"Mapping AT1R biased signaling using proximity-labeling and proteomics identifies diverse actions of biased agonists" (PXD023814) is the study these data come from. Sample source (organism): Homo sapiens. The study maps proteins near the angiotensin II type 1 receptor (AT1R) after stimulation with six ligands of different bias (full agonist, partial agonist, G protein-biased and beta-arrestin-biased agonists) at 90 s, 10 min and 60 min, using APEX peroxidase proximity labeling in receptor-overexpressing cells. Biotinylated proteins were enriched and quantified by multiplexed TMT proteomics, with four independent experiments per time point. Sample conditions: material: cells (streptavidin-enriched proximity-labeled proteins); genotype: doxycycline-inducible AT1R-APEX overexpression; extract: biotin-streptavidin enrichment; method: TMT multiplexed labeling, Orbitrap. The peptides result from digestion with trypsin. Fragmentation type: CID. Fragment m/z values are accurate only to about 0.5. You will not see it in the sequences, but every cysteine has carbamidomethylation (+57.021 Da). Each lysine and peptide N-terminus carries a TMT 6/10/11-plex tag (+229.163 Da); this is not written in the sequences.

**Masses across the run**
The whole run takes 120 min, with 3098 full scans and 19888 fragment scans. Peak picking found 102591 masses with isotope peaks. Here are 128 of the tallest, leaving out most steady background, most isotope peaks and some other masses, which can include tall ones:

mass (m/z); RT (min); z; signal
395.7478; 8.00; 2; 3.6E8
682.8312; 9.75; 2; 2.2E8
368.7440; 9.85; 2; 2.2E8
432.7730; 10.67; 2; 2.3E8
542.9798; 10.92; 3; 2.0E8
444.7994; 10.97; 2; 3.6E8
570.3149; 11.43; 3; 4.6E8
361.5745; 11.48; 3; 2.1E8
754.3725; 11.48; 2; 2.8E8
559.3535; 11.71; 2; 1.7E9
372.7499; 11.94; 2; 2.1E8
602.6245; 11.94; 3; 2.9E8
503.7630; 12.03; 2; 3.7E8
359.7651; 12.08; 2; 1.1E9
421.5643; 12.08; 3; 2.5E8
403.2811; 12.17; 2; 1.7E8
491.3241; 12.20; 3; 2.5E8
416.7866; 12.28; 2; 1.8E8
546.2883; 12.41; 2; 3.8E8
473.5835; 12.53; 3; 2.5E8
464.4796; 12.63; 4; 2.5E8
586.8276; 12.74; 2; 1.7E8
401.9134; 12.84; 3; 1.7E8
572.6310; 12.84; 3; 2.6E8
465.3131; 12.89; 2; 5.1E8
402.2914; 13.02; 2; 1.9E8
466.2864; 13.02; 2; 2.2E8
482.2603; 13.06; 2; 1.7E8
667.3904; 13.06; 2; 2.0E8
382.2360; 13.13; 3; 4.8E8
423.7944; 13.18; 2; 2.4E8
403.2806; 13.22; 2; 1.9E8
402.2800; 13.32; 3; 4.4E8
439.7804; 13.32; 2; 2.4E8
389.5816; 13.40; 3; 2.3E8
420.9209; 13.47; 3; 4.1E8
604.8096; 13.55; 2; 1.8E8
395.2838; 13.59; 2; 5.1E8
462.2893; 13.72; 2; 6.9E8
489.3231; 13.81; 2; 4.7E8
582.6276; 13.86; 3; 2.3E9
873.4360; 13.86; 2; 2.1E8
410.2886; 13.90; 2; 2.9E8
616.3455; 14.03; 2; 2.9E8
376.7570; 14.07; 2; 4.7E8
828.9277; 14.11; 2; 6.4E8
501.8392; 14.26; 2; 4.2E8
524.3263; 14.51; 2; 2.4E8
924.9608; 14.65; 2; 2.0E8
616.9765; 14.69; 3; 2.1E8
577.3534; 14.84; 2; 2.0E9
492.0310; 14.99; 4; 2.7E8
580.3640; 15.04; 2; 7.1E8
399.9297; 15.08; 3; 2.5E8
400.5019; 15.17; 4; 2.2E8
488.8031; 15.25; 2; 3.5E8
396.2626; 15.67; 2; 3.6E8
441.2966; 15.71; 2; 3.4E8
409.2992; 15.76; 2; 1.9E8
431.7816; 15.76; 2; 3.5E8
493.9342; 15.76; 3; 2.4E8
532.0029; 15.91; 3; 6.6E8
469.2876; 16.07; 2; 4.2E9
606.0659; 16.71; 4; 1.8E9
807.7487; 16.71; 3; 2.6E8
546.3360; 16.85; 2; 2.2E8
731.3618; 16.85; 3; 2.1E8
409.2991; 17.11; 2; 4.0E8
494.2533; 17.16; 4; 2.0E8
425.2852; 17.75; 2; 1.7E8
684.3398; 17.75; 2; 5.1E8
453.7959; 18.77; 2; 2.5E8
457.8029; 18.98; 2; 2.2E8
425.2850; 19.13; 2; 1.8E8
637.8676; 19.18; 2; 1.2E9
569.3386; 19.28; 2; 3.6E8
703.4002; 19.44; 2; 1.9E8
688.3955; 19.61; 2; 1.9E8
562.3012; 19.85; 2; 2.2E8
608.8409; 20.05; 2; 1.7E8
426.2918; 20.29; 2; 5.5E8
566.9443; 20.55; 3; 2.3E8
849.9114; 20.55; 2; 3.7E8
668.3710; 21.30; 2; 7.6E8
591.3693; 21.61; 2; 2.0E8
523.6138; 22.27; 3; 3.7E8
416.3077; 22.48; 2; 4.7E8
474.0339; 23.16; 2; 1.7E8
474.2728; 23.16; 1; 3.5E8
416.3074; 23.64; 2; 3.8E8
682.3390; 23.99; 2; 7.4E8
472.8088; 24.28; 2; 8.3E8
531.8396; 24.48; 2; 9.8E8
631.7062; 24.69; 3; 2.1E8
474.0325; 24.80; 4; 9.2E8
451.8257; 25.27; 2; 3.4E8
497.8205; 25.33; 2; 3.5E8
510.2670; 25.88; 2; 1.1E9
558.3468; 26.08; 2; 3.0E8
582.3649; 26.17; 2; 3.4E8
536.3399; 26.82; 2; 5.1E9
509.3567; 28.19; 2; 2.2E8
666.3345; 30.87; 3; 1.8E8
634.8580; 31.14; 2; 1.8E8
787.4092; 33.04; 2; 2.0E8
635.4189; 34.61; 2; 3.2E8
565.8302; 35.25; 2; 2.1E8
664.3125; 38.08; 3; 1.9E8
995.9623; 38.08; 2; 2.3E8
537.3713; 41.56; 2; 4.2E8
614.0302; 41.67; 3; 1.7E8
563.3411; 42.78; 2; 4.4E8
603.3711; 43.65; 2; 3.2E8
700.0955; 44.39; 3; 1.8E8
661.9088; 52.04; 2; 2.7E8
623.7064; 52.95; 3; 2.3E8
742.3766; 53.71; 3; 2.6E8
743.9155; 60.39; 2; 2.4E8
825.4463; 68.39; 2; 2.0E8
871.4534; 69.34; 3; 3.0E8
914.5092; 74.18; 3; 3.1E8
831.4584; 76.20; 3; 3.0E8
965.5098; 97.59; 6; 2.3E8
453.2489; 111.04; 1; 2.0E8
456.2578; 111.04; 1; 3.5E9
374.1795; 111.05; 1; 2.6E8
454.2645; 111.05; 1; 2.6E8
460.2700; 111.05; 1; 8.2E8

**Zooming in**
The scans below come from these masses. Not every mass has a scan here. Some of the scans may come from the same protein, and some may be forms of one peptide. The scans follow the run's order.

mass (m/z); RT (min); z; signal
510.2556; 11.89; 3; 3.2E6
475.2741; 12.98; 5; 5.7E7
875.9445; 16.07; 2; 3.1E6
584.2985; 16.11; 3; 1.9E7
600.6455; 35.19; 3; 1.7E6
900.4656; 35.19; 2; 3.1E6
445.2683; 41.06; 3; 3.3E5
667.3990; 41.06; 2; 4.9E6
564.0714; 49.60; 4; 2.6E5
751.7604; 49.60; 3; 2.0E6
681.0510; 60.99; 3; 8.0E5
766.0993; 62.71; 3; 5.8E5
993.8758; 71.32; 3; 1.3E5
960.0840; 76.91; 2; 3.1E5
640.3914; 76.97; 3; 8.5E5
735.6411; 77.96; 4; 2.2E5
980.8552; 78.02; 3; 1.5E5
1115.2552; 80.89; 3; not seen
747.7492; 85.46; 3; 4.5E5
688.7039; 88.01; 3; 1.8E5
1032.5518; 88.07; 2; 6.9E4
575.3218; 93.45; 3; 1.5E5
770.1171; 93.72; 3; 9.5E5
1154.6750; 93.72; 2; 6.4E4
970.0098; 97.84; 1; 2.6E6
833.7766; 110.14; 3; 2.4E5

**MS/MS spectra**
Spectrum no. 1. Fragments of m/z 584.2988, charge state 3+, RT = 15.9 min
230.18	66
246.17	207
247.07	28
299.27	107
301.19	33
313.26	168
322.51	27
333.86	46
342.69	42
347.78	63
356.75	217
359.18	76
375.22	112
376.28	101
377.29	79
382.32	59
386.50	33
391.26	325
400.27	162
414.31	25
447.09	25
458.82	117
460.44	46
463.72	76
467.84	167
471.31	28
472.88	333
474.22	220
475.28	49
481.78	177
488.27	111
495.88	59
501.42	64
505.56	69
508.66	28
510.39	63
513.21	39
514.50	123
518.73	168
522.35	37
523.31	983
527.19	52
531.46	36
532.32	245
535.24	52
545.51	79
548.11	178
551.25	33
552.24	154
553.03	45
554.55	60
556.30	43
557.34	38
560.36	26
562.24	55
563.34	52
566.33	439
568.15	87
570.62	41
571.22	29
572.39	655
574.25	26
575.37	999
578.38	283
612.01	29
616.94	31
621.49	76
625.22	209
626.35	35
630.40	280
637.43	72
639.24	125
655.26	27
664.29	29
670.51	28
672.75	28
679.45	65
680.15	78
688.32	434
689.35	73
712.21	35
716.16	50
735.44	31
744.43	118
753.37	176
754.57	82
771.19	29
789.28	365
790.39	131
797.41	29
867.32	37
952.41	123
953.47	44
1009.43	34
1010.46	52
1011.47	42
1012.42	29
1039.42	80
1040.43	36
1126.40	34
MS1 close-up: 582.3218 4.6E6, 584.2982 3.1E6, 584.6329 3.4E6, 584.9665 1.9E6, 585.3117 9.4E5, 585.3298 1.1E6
Hits: {"EEHSSYTLTVEAR": "high, 99%"}
From: Desmoglein-2 (DSG2, Q14126)
Peak annotations: {"y2+": 246.17, "b3++": 313.26, "b4++": 356.75, "b1+": 359.18, "y3+": 375.22, "b5++": 400.27, "y8-H2O++": 467.84, "b6-H2O++": 472.88, "y4+": 474.22, "y4+ iso1": 475.28, "b6++": 481.78, "b2+": 488.27, "b7-H2O++": 523.31, "b7++": 532.32, "y5+": 575.37, "p-H2O+++": 578.38, "b3+": 625.22, "b3+ iso1": 626.35, "b9-H2O++": 630.40, "b9++": 639.24, "y6+": 688.32, "y6+ iso1": 689.35, "b4+": 712.21, "b11-H2O++": 744.43, "b11++": 753.37, "y7+ or b12++": 789.28, "y8+": 952.41, "y8+ iso1": 953.47, "y9+": 1039.42, "y9+ iso1": 1040.43, "y10+": 1126.40}

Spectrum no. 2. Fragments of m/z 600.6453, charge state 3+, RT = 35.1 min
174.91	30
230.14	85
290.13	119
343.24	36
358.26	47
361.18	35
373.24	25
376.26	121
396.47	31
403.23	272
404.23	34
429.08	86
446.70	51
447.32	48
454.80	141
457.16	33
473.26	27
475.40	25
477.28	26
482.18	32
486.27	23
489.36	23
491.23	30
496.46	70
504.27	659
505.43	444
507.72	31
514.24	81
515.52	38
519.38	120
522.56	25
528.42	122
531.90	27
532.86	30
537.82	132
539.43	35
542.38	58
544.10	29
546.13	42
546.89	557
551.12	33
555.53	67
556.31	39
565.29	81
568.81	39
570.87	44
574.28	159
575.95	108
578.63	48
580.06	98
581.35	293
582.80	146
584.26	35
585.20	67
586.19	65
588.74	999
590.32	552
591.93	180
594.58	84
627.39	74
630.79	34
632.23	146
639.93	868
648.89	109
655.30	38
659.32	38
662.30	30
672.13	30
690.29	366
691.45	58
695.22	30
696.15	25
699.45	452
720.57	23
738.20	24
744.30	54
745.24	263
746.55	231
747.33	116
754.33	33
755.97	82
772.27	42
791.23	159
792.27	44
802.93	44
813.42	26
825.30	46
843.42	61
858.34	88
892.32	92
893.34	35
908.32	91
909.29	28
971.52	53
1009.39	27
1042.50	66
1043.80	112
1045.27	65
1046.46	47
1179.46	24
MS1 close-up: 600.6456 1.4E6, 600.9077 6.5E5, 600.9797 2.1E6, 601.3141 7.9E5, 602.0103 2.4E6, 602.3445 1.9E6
Hits: {"DTGEIYTTSVTLDR": "high, 99%"}
From: Desmoglein-2 (DSG2, Q14126)
Peak annotations: {"y1+": 174.91, "y2+": 290.13, "y3+": 403.23, "y3+ iso1": 404.23, "y8++": 446.70, "b6++": 454.80, "y4+": 504.27, "y9-H2O++": 519.38, "y9++": 528.42, "b8-H2O++": 546.89, "y10-H2O++": 575.95, "b9-H2O++": 590.32, "p-H2O+++": 594.58, "b4+": 632.23, "b10-H2O++": 639.93, "b10++": 648.89, "y6+": 690.29, "y6+ iso1": 691.45, "b11++": 699.45, "b5+": 745.24, "b12++": 755.97, "y7+": 791.23, "y7+ iso1": 792.27, "y8+": 892.32, "y8+ iso1": 893.34, "b6+": 908.32, "b6+ iso1": 909.29, "b7+": 1009.39}

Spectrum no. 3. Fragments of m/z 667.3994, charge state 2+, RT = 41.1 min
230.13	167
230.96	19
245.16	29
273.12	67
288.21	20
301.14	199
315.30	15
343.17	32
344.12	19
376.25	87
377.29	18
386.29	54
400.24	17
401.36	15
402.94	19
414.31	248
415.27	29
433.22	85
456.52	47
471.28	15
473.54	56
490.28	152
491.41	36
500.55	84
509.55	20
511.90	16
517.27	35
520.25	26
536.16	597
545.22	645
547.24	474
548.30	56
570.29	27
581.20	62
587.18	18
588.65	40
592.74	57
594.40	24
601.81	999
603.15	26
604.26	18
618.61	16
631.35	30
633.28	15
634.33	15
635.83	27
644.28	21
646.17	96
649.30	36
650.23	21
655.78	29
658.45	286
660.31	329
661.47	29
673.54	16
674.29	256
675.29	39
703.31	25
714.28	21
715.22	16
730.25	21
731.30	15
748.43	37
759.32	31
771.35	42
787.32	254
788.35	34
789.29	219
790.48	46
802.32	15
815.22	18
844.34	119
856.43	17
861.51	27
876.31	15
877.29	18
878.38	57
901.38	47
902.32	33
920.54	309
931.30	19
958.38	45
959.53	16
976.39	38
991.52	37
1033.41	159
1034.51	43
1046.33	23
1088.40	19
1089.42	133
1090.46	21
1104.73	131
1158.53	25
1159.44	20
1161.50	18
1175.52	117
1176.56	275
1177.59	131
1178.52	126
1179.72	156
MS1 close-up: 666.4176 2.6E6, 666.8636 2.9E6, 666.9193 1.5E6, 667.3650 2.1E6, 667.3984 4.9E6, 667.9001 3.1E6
Hits: {"ALMELGGGK": "high, 99%"}
From: Protein FAM171A1 (FAM171A1, Q5VUB5)
Peak annotations: {"a1+": 273.12, "b1+": 301.14, "y1+": 376.25, "y1+ iso1": 377.29, "b2+": 414.31, "y2+": 433.22, "y3+": 490.28, "y3+ iso1": 491.41, "b3+": 545.22, "y4+": 547.24, "y4+ iso1": 548.30, "p-H2O++": 658.45, "y5+": 660.31, "y5+ iso1": 661.47, "b4+": 674.29, "b4+ iso1": 675.29, "y6-H2O+": 771.35, "b5+": 787.32, "b5+ iso1": 788.35, "y6+": 789.29, "y6+ iso1": 790.48, "b6+": 844.34, "b7+": 901.38, "y7+": 920.54, "b8+": 958.38, "b8+ iso1": 959.53, "y8+": 1033.41, "y8+ iso1": 1034.51}

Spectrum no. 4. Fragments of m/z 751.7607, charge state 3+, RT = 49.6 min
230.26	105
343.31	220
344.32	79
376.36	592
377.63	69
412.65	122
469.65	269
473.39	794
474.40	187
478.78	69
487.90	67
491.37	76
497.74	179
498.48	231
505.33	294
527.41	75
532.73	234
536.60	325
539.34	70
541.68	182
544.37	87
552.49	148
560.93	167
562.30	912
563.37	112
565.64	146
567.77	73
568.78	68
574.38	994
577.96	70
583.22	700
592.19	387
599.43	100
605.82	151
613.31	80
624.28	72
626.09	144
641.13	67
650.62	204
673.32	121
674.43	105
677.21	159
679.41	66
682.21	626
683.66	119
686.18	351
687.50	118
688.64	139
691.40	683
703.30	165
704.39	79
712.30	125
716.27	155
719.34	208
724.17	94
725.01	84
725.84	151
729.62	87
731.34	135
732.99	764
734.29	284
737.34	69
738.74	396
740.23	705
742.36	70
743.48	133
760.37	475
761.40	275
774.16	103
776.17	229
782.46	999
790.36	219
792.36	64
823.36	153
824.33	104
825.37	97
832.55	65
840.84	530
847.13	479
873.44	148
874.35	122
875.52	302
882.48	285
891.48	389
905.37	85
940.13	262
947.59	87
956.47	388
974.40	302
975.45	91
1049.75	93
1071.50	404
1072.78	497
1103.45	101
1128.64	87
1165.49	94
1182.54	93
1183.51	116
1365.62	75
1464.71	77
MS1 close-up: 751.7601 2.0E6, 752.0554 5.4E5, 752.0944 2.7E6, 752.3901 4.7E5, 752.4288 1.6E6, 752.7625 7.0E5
Hits: {"IPVFHNGSTPTLGETPK": "high, 99%"}
From: Sodium bicarbonate cotransporter 3 (SLC4A7, Q9Y6M7)
Peak annotations: {"b1+": 343.31, "y1+": 376.36, "y2+": 473.39, "y2+ iso1": 474.40, "y7++": 487.90, "b7++": 497.74, "y8-H2O++": 527.41, "y8++": 536.60, "b3+": 539.34, "b8++": 541.68, "y3+": 574.38, "y9-H2O++": 577.96, "b9++": 592.19, "b4+": 686.18, "y4+": 703.30, "y4+ iso1": 704.39, "y12++": 716.27, "y5-H2O+": 742.36, "y5+": 760.37, "y5+ iso1": 761.40, "b5+": 823.36, "b5+ iso1": 824.33, "b14++": 840.84, "y6+": 873.44, "y16++": 956.47, "y7+": 974.40, "y7+ iso1": 975.45, "y8+": 1071.50, "b9+": 1182.54}

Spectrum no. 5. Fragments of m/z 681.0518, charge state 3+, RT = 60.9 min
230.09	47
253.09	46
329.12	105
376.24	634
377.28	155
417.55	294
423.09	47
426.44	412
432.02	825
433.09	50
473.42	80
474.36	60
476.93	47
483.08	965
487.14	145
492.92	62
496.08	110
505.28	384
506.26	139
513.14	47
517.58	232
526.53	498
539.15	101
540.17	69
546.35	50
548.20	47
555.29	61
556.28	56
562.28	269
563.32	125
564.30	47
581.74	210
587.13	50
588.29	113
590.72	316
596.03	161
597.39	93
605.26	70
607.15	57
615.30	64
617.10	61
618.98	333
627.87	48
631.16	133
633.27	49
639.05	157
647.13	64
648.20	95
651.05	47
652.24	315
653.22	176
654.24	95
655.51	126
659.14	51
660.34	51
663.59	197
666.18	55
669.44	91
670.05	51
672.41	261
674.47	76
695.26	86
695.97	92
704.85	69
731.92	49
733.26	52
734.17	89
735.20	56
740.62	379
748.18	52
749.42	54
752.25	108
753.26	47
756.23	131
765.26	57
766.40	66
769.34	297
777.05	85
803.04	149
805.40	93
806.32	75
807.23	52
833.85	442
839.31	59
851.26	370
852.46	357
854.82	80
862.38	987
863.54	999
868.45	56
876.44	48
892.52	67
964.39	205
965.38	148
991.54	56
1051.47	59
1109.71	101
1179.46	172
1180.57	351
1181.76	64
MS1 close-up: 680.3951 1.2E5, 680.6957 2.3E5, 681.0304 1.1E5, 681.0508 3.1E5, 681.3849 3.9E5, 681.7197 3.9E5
Hits: {"GSYNTVLSQPLFEK": "high, 99%"}
From: Protein FAM171A1 (FAM171A1, Q5VUB5)
Peak annotations: {"y2++": 253.09, "y1+": 376.24, "y1+ iso1": 377.28, "b7++": 483.08, "y2-H2O+": 487.14, "y2+": 505.28, "y2+ iso1": 506.26, "b8++": 526.53, "y7++": 539.15, "b9++": 590.72, "y8++": 596.03, "b4-H2O+": 633.27, "b10++": 639.05, "y3+": 652.24, "y3+ iso1": 653.22, "b11++": 695.26, "y10++": 695.97, "b5-H2O+": 734.17, "b5+": 752.25, "b5+ iso1": 753.26, "y4+": 765.26, "b12++": 769.34, "b13++": 833.85, "b6+": 851.26, "y5+": 862.38, "b7+": 964.39, "b7+ iso1": 965.38, "b8+": 1051.47, "b9+": 1179.46}

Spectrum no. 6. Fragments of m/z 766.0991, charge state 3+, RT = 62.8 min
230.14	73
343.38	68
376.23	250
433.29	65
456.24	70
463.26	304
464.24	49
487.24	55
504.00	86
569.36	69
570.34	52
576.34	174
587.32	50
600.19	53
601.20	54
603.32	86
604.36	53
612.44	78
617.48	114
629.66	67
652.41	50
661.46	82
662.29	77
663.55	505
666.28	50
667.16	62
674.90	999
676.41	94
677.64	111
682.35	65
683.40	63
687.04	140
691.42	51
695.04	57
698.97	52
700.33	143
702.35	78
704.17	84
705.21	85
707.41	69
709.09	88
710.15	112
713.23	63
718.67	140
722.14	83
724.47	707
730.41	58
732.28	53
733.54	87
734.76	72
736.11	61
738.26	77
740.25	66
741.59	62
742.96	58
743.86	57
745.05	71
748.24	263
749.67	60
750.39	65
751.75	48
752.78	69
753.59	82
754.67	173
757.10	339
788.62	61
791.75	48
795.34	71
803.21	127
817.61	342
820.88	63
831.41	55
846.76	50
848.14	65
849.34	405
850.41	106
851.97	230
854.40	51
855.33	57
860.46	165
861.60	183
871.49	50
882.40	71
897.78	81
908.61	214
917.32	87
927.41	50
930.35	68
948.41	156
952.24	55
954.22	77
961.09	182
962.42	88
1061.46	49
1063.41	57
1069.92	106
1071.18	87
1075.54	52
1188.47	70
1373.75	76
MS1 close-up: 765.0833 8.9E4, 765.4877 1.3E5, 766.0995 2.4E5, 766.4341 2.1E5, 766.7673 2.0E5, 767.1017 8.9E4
Hits: {"KGELSMEDVWSLSK": "high, 99%"}
From: ATP-binding cassette sub-family C member 5 (ABCC5, O15440)
Peak annotations: {"y1+": 376.23, "y2+": 463.26, "y2+ iso1": 464.24, "y3+": 576.34, "b1+": 587.32, "b7++": 617.48, "y4+": 663.55, "b8++": 674.90, "b9++": 724.47, "y11-H2O++": 753.59, "b10++": 817.61, "y5-H2O+": 831.41, "y5+": 849.34, "y5+ iso1": 850.41, "b11-H2O++": 851.97, "b12-H2O++": 908.61, "b12++": 917.32, "y6+": 948.41, "b13++": 961.09, "y7+": 1063.41}

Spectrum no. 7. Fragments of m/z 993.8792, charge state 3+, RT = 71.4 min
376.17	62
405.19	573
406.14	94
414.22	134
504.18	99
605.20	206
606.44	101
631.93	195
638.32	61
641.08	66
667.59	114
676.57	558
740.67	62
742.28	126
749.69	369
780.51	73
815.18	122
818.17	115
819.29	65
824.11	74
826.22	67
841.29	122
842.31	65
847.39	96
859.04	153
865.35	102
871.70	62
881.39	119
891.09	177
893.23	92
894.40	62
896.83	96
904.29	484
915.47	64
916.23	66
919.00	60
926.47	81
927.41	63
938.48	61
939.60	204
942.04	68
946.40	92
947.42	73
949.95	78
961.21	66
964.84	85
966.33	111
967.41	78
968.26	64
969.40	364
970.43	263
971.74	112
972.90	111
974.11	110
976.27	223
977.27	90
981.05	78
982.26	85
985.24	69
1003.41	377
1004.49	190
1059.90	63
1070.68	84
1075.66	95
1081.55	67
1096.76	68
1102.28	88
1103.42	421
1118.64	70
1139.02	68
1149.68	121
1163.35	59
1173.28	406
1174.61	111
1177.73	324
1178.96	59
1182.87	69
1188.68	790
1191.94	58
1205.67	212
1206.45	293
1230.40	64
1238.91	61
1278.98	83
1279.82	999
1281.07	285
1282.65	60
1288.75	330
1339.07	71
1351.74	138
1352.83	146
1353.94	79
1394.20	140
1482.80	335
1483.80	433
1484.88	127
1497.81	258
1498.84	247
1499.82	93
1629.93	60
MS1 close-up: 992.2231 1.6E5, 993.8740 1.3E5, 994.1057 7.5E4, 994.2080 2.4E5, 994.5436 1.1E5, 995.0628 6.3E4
Hits: {"LAPSSGVQPTLAMPNIAVGQNVTVTER": "high, 99%"}
From: Desmoglein-2 (DSG2, Q14126)
Peak annotations: {"y3+": 405.19, "y3+ iso1": 406.14, "b2+": 414.22, "y4+": 504.18, "y5+": 605.20, "b12++": 676.57, "b6+": 742.28, "y14++": 749.69, "y15++": 815.18, "y7+": 818.17, "y7+ iso1": 819.29, "b7+ or y16-H2O++": 841.29, "b15++": 847.39, "b16++": 904.29, "b17++": 939.60, "y8+": 946.40, "b8+": 969.40, "b8+ iso1": 970.43, "y9+": 1003.41, "y9+ iso1": 1004.49, "b20++": 1081.55, "b10-H2O+": 1149.68, "y11+": 1173.28, "b23++": 1238.91, "b12+": 1351.74, "b12+ iso1": 1352.83, "b26-H2O++": 1394.20, "b13+": 1482.80, "y14+": 1497.81, "y14+ iso1": 1498.84}

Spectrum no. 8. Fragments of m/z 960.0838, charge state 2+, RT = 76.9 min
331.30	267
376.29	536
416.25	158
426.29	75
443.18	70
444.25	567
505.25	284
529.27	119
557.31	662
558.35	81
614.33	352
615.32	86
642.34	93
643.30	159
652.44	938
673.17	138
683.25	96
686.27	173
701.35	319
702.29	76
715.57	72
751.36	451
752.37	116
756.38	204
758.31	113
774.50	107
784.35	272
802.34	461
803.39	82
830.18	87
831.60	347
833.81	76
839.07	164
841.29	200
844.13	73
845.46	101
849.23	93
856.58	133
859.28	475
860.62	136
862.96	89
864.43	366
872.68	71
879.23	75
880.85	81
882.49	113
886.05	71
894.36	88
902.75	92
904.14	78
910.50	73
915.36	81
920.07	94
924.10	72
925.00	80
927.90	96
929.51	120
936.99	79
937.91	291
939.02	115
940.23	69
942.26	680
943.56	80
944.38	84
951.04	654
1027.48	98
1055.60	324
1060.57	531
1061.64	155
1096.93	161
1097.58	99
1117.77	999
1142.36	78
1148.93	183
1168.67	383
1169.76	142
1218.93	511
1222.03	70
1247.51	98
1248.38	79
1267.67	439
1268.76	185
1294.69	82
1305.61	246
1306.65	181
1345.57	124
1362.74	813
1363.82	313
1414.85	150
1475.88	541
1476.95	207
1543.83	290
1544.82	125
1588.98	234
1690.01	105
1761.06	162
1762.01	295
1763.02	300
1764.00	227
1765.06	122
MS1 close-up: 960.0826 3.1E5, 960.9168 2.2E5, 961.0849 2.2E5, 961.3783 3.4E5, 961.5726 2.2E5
Hits: {"TILGSTGPVLVFEK": "high, 99%"}
From: Sodium bicarbonate cotransporter 3 (SLC4A7, Q9Y6M7) (or a close relative)
Peak annotations: {"b1+": 331.30, "y1+": 376.29, "a2+": 416.25, "b2-H2O+": 426.29, "b2+": 444.25, "y2+": 505.25, "a3+": 529.27, "b3+": 557.31, "b3+ iso1": 558.35, "b4+": 614.33, "b4+ iso1": 615.32, "y3+": 652.44, "b5+": 701.35, "b5+ iso1": 702.29, "y4+": 751.36, "y4+ iso1": 752.37, "a6+": 774.50, "b6-H2O+": 784.35, "b6+": 802.34, "b6+ iso1": 803.39, "y5+": 864.43, "p-H2O++": 951.04, "b9+": 1055.60, "y7+": 1060.57, "y7+ iso1": 1061.64, "y8+": 1117.77, "b10+": 1168.67, "b10+ iso1": 1169.76, "b11+": 1267.67, "b11+ iso1": 1268.76, "y10+": 1305.61, "y10+ iso1": 1306.65, "y11+": 1362.74, "y11+ iso1": 1363.82, "b12+": 1414.85, "y12+": 1475.88, "y12+ iso1": 1476.95, "b13+": 1543.83, "b13+ iso1": 1544.82, "y13+": 1588.98}

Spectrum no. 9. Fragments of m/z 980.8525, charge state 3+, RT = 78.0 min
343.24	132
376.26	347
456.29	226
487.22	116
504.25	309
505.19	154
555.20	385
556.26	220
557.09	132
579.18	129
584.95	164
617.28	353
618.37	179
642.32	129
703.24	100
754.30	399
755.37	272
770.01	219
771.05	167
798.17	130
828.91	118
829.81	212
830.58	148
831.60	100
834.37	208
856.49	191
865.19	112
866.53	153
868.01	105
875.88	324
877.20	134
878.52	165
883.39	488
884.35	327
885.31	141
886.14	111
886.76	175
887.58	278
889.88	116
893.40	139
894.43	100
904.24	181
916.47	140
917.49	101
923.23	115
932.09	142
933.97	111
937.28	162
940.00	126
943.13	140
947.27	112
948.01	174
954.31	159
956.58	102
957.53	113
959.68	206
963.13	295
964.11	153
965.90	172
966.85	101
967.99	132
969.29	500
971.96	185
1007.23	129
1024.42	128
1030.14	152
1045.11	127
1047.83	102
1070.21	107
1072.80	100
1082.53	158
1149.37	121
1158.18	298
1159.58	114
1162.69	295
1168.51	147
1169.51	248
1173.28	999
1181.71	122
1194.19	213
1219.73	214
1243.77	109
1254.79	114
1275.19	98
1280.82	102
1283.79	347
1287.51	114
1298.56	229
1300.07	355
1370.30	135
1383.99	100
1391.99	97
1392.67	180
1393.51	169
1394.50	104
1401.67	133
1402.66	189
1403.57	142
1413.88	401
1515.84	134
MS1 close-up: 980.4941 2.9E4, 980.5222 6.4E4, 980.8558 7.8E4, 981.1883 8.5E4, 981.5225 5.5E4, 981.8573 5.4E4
Hits: {"ILVSCN(+0.98)NQQDLQEWVEHLQK": "low, 40%", "ILVSCNNQ(+0.98)QDLQEWVEHLQK": "very low, 25%", "ILVSCNN(+0.98)QQDLQEWVEHLQK": "very low, 20%", "ILVSCNNQQ(+0.98)DLQEWVEHLQK": "very low, 5%"}
From: Rho guanine nucleotide exchange factor 7 (ARHGEF7, Q14155)
Peak annotations for the first candidate: {"b1+": 343.24, "y1+": 376.26, "b2+": 456.29, "y2-NH3+": 487.22, "y2+": 504.25, "b3+": 555.20, "y3+": 617.28, "y3+ iso1": 618.37, "b4+": 642.32, "y4+": 754.30, "y10++": 770.01, "y5+": 883.39, "y5+ iso1": 884.35, "b13++": 886.76, "y15++": 1070.21, "b8+": 1159.58, "b17++": 1162.69, "y7+": 1168.51, "b9+": 1287.51, "y19++": 1300.07, "b10+": 1402.66, "b10+ iso1": 1403.57}

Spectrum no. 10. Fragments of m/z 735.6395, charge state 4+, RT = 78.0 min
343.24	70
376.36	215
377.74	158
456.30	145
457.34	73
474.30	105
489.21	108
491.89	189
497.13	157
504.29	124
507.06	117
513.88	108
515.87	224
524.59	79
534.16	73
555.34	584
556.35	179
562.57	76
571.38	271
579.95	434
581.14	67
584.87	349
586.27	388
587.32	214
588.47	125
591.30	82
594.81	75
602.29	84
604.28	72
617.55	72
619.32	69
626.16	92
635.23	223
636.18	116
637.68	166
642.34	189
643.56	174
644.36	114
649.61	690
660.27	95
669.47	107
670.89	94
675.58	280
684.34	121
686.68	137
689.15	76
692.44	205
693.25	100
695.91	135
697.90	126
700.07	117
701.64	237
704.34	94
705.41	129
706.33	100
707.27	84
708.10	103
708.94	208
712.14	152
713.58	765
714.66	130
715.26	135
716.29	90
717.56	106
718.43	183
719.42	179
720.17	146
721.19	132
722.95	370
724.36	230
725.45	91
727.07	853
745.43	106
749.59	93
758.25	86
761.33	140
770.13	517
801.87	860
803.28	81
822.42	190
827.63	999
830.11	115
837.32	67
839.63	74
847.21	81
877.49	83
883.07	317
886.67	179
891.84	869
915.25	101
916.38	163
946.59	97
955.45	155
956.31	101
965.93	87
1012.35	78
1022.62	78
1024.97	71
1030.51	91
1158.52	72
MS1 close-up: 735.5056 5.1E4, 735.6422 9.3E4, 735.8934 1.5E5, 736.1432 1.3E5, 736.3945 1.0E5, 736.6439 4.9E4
Hits: {"ILVSCNNQQDLQEWVEHLQK": "high, 99%"}
From: Rho guanine nucleotide exchange factor 7 (ARHGEF7, Q14155)
Peak annotations: {"b1+": 343.24, "y1+": 376.36, "b2+": 456.30, "y2+": 504.29, "b3+": 555.34, "b3+ iso1": 556.35, "b8++": 579.95, "y7++": 584.87, "y12+++": 594.81, "y3+": 617.55, "b4+": 642.34, "y8++": 649.61, "b10++": 701.64, "y15+++ or y9++": 713.58, "y10++": 770.13, "y11++": 827.63, "b13++": 886.67, "y12++": 891.84, "b6+": 916.38, "y13++": 955.45, "b7+": 1030.51, "b8+": 1158.52}

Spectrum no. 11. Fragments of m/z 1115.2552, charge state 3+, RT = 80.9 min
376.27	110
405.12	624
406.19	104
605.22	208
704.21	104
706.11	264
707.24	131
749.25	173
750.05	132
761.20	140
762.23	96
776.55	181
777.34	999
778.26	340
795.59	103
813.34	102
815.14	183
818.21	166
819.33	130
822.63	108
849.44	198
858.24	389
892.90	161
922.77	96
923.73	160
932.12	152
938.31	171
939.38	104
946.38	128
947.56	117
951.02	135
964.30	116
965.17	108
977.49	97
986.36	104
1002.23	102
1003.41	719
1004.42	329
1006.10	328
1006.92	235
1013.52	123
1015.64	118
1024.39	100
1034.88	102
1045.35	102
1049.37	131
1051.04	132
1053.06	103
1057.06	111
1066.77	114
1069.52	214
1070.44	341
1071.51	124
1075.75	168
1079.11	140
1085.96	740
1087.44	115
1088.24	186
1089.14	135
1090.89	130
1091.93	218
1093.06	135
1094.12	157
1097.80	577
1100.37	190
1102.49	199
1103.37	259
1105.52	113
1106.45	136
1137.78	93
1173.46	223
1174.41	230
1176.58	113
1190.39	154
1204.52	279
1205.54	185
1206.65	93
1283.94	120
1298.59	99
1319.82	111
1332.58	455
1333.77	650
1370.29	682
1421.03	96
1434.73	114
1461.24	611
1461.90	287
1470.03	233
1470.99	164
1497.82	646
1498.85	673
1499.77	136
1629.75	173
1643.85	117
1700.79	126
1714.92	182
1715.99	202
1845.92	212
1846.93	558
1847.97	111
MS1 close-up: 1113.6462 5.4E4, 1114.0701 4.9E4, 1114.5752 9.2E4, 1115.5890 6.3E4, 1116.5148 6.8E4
Relative to scan 7, the neutral mass is about 364.13 Da heavier. Shared peaks include that scan's y3+, y5+, y7+, y8+, y9+ and y11+. Moved by the same mass, divided by the ion's charge: that scan's b12++ to 858.24 (b15++ here), b16++ to 1085.96 (b19++ here).
Hits: {"ESFLAPSSGVQPTLAMPN(+0.98)IAVGQNVTVTER": "low, 60%", "ESFLAPSSGVQPTLAMPNIAVGQN(+0.98)VTVTER": "very low, 15%", "ESFLAPSSGVQ(+0.98)PTLAMPNIAVGQNVTVTER": "very low, 10%", "none of these": "very low, 15%"}
From: Desmoglein-2 (DSG2, Q14126)
Peak annotations for the first candidate: {"y3+": 405.12, "y3+ iso1": 406.19, "y5+": 605.22, "y6+": 704.21, "b5+": 777.34, "b5+ iso1": 778.26, "y7+": 818.21, "b15++": 858.24, "b16++": 923.73, "y8+": 946.38, "y9-NH3+": 986.36, "y9+": 1003.41, "y9+ iso1": 1004.42, "y20++": 1070.44, "b19++": 1085.96, "b9-H2O+": 1087.44, "y10+": 1102.49, "b9+": 1105.52, "y11+": 1173.46, "a10+": 1176.58, "b10+": 1204.52, "b10+ iso1": 1205.54, "y26++": 1319.82, "b11+": 1332.58, "b25++": 1370.29, "b27-H2O++": 1461.24, "y14+": 1498.85, "y14+ iso1": 1499.77, "y15+": 1629.75, "b14+": 1643.85, "y16+": 1700.79, "b15+": 1714.92, "b15+ iso1": 1715.99, "b16+": 1845.92}

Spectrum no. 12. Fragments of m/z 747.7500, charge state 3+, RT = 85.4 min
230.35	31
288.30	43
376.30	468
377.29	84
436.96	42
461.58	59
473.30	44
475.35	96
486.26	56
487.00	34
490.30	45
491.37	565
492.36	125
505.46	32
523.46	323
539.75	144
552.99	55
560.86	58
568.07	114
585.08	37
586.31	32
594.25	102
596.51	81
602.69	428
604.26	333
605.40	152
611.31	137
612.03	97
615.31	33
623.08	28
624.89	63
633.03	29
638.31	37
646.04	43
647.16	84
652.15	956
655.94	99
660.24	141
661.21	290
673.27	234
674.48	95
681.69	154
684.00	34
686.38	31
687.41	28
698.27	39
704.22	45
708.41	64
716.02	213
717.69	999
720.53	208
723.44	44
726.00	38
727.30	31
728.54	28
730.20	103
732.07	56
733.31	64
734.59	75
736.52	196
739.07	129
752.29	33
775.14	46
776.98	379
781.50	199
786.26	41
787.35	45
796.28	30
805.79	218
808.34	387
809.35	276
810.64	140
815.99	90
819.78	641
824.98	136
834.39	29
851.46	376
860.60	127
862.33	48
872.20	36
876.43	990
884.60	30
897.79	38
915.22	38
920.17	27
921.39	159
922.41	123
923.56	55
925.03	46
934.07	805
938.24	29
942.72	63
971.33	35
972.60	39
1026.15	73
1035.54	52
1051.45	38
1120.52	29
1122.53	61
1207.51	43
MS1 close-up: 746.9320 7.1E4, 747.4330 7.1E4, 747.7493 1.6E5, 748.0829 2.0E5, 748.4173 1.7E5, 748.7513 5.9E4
Hits: {"HYAGDVVYSVIGFIDK": "high, 98%"}
From: Unconventional myosin-Id (MYO1D, O94832)
Peak annotations: {"y1+": 376.30, "y1+ iso1": 377.29, "y2+": 491.37, "y2+ iso1": 492.36, "b8++": 568.07, "y3+": 604.26, "y3+ iso1": 605.40, "b9++": 611.31, "b10++": 661.21, "b11++": 717.69, "y4-H2O+": 733.31, "y5+": 808.34, "b13++": 819.78, "b6+": 872.20, "b14++": 876.43, "y6+": 921.39, "b7+": 971.33}

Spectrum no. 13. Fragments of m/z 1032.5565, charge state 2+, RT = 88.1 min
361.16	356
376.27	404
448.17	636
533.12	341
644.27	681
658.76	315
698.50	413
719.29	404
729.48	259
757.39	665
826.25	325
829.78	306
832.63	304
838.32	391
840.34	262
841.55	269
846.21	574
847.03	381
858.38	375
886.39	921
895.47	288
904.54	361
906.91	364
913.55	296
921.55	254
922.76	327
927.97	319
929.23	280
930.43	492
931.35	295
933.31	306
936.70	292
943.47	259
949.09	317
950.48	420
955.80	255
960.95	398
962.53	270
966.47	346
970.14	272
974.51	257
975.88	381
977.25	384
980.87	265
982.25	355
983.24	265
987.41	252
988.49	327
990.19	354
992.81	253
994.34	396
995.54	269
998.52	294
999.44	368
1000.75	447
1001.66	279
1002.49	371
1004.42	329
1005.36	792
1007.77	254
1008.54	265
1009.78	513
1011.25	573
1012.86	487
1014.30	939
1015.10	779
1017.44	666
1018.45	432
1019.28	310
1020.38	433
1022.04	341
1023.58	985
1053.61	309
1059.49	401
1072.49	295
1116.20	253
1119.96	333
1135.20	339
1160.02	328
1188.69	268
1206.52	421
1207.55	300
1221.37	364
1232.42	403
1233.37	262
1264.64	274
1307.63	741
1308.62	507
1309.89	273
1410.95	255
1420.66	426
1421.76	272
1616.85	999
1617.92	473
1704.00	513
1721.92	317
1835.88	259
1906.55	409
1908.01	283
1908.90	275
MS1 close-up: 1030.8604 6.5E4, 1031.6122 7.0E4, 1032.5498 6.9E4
Hits: {"MSPVITFGGLLGEATEGR": "high, 99%"}
From: Sodium bicarbonate cotransporter 3 (SLC4A7, Q9Y6M7) (or a close relative)
Peak annotations: {"y3+ or b1+": 361.16, "b2+": 448.17, "y5+": 533.12, "b4+": 644.27, "y7+": 719.29, "a5+": 729.48, "b5+": 757.39, "b6-H2O+": 840.34, "b6+": 858.38, "b7-H2O+": 987.41, "y10+": 1002.49, "b7+": 1005.36, "p-H2O++": 1023.58, "y11+": 1059.49, "y12+": 1206.52, "y12+ iso1": 1207.55, "y13+": 1307.63, "y13+ iso1": 1308.62, "y14+": 1420.66, "y14+ iso1": 1421.76, "y16+": 1616.85, "y16+ iso1": 1617.92, "y17+ or b15+": 1704.00}

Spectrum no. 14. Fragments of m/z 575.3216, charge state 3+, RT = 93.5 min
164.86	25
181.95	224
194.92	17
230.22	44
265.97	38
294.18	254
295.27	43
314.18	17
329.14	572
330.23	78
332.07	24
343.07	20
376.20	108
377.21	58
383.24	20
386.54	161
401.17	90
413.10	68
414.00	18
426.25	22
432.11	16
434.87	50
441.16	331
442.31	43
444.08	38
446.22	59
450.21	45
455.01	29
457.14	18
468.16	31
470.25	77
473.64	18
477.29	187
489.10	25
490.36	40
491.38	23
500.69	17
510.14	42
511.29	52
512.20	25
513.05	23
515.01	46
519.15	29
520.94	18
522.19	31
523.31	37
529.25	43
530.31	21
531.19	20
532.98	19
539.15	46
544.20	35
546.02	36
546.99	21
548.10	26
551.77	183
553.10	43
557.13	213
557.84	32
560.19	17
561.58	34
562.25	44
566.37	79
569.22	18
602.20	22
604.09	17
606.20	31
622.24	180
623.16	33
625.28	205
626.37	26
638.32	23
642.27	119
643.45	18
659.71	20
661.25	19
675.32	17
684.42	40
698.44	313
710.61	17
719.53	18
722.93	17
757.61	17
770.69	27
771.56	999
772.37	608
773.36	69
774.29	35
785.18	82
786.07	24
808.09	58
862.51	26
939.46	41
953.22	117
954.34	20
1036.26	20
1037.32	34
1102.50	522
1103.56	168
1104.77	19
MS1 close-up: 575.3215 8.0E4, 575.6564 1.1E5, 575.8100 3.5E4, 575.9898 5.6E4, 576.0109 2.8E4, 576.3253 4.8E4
Hits: {"IVSLEPAYPPVFY": "high, 99%"}
From: Desmoglein-2 (DSG2, Q14126)
Peak annotations: {"y1+": 181.95, "y2+": 329.14, "b1+": 343.07, "b3+": 529.25, "b8++": 551.77, "y5+": 622.24, "y5+ iso1": 623.16, "b4-NH3+": 625.28, "b4-NH3+ iso1": 626.37, "b4+": 642.27, "b4+ iso1": 643.45, "b11++": 698.44, "b5+ or b12++": 771.56, "y6+": 785.18, "y6+ iso1": 786.07, "b7+": 939.46, "y8+": 953.22, "y8+ iso1": 954.34, "b8+": 1102.50, "b8+ iso1": 1103.56}

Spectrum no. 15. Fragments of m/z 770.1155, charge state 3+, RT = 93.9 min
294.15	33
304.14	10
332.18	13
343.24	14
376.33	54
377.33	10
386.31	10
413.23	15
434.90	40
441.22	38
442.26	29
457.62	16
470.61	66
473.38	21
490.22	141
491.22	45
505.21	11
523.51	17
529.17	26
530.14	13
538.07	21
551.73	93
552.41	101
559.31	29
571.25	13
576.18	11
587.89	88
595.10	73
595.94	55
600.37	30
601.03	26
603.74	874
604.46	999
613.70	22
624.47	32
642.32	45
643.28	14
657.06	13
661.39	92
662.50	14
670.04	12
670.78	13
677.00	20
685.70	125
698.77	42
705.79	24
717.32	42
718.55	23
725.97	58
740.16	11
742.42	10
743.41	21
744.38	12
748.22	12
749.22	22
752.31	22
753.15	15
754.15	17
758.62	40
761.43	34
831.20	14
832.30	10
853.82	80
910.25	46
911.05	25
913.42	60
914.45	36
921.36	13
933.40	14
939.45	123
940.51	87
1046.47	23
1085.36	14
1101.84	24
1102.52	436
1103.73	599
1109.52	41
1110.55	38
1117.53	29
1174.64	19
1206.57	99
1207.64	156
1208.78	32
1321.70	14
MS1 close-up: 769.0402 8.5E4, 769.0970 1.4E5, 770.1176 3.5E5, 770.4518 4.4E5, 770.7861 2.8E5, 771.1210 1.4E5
Against scan 14, this peptide measures about 584.38 Da heavier. Recurring here: that scan's b3+, b4+, b7+, b8+ and b8++. Shifted by that mass: that scan's y2+ to 913.42 (y5+ here), y5+ to 1206.57 (y8+ here).
Hits: {"IVSLEPAYPPVFYLNK": "high, 99%"}
From: Desmoglein-2 (DSG2, Q14126)
Peak annotations: {"y2+": 490.22, "y2+ iso1": 491.22, "b3+": 529.17, "b8++": 551.73, "b9++": 600.37, "y8++": 603.74, "b4+": 642.32, "b4+ iso1": 643.28, "y9++": 685.70, "a5+": 743.41, "b13++": 853.82, "y5+": 913.42, "y5+ iso1": 914.45, "b7+": 939.45, "b7+ iso1": 940.51, "b8+": 1102.52, "y7+": 1109.52, "y8+": 1206.57}

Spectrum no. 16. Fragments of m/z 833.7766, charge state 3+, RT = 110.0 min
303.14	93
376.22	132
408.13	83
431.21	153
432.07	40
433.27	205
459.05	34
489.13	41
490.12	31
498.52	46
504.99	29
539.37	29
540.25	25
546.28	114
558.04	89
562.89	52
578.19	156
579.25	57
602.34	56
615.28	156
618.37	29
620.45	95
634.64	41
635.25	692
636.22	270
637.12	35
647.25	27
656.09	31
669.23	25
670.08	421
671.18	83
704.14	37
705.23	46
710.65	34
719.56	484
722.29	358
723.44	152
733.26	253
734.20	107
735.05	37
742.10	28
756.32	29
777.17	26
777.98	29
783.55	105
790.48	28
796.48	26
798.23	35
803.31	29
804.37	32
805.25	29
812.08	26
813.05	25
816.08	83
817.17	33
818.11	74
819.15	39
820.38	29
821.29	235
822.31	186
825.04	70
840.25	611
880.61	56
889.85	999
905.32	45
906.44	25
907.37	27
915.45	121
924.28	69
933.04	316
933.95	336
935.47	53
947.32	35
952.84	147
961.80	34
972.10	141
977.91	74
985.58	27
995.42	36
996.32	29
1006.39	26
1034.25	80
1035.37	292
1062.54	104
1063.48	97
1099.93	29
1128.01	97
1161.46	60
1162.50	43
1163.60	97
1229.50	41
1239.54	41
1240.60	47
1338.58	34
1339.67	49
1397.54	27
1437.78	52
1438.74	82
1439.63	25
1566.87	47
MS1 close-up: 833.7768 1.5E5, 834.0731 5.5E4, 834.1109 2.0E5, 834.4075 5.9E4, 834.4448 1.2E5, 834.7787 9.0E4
Hits: {"SATLMVYEDVVQIVSGFQGAR": "high, 99%"}
From: Protein FAM171A1 (FAM171A1, Q5VUB5)
Peak annotations: {"y3+": 303.14, "y4+": 431.21, "y4+ iso1": 432.07, "b3+": 489.13, "y5+": 578.19, "y5+ iso1": 579.25, "b4+": 602.34, "b9++": 620.45, "y6+": 635.25, "y6+ iso1": 636.22, "b10++": 670.08, "y7-NH3+": 705.23, "b11++": 719.56, "y7+": 722.29, "y7+ iso1": 723.44, "b5+": 733.26, "b5+ iso1": 734.20, "b12++": 783.55, "y8-H2O+": 803.31, "y8+": 821.29, "b13++": 840.25, "b14++": 889.85, "b15++": 933.04, "b7+": 995.42, "b7+ iso1": 996.32, "b17++": 1035.37, "y10+": 1062.54, "b19++": 1128.01, "y11+": 1161.46, "y11+ iso1": 1162.50, "b20++": 1163.60, "b9+": 1239.54, "b10+": 1338.58, "b11+": 1437.78}

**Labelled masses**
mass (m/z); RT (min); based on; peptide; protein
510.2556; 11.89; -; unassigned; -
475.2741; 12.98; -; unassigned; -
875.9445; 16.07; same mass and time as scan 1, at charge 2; EEHSSYTLTVEAR; DSG2
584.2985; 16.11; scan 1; EEHSSYTLTVEAR; DSG2
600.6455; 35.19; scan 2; DTGEIYTTSVTLDR; DSG2
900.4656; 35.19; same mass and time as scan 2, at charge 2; DTGEIYTTSVTLDR; DSG2
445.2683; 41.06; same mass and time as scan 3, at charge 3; ALMELGGGK; FAM171A1
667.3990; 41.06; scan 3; ALMELGGGK; FAM171A1
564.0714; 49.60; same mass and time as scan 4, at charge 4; IPVFHNGSTPTLGETPK; SLC4A7
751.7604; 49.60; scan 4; IPVFHNGSTPTLGETPK; SLC4A7
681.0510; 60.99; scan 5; GSYNTVLSQPLFEK; FAM171A1
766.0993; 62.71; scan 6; KGELSMEDVWSLSK; ABCC5
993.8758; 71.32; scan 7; LAPSSGVQPTLAMPNIAVGQNVTVTER; DSG2
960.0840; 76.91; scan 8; TILGSTGPVLVFEK; SLC4A7 (or a close relative)
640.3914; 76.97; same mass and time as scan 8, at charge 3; TILGSTGPVLVFEK; SLC4A7 (or a close relative)
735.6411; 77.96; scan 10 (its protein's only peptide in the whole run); ILVSCNNQQDLQEWVEHLQK; ARHGEF7 (rests on one peptide)
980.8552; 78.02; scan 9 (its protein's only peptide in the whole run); ILVSCN(+0.98)NQQDLQEWVEHLQK (site uncertain); ARHGEF7 (rests on one peptide)
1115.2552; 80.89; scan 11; ESFLAPSSGVQPTLAMPN(+0.98)IAVGQNVTVTER (site uncertain); DSG2
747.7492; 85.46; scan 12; HYAGDVVYSVIGFIDK; MYO1D
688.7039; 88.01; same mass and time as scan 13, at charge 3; MSPVITFGGLLGEATEGR; SLC4A7 (or a close relative)
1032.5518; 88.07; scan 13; MSPVITFGGLLGEATEGR; SLC4A7 (or a close relative)
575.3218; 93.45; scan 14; IVSLEPAYPPVFY; DSG2
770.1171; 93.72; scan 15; IVSLEPAYPPVFYLNK; DSG2
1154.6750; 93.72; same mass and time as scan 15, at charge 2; IVSLEPAYPPVFYLNK; DSG2
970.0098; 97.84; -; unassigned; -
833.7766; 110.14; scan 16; SATLMVYEDVVQIVSGFQGAR; FAM171A1

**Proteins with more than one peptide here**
- Scans 1, 2, 7, 11, 14 and 15: 6 peptides of Desmoglein-2 (DSG2, Q14126). These scans cover residues 200-242 and 1020-1049 of its 1118 residues.
- Scans 3, 5 and 16: 3 peptides of Protein FAM171A1 (FAM171A1, Q5VUB5). These scans cover residues 122-142, 487-500 and 692-700 of its 890 residues.
- Scans 4, 8 and 13: 3 peptides of Sodium bicarbonate cotransporter 3 (SLC4A7, Q9Y6M7). These scans cover residues 549-565, 620-637 and 663-676 of its 1214 residues. 2 of the peptides could also come from a close relative.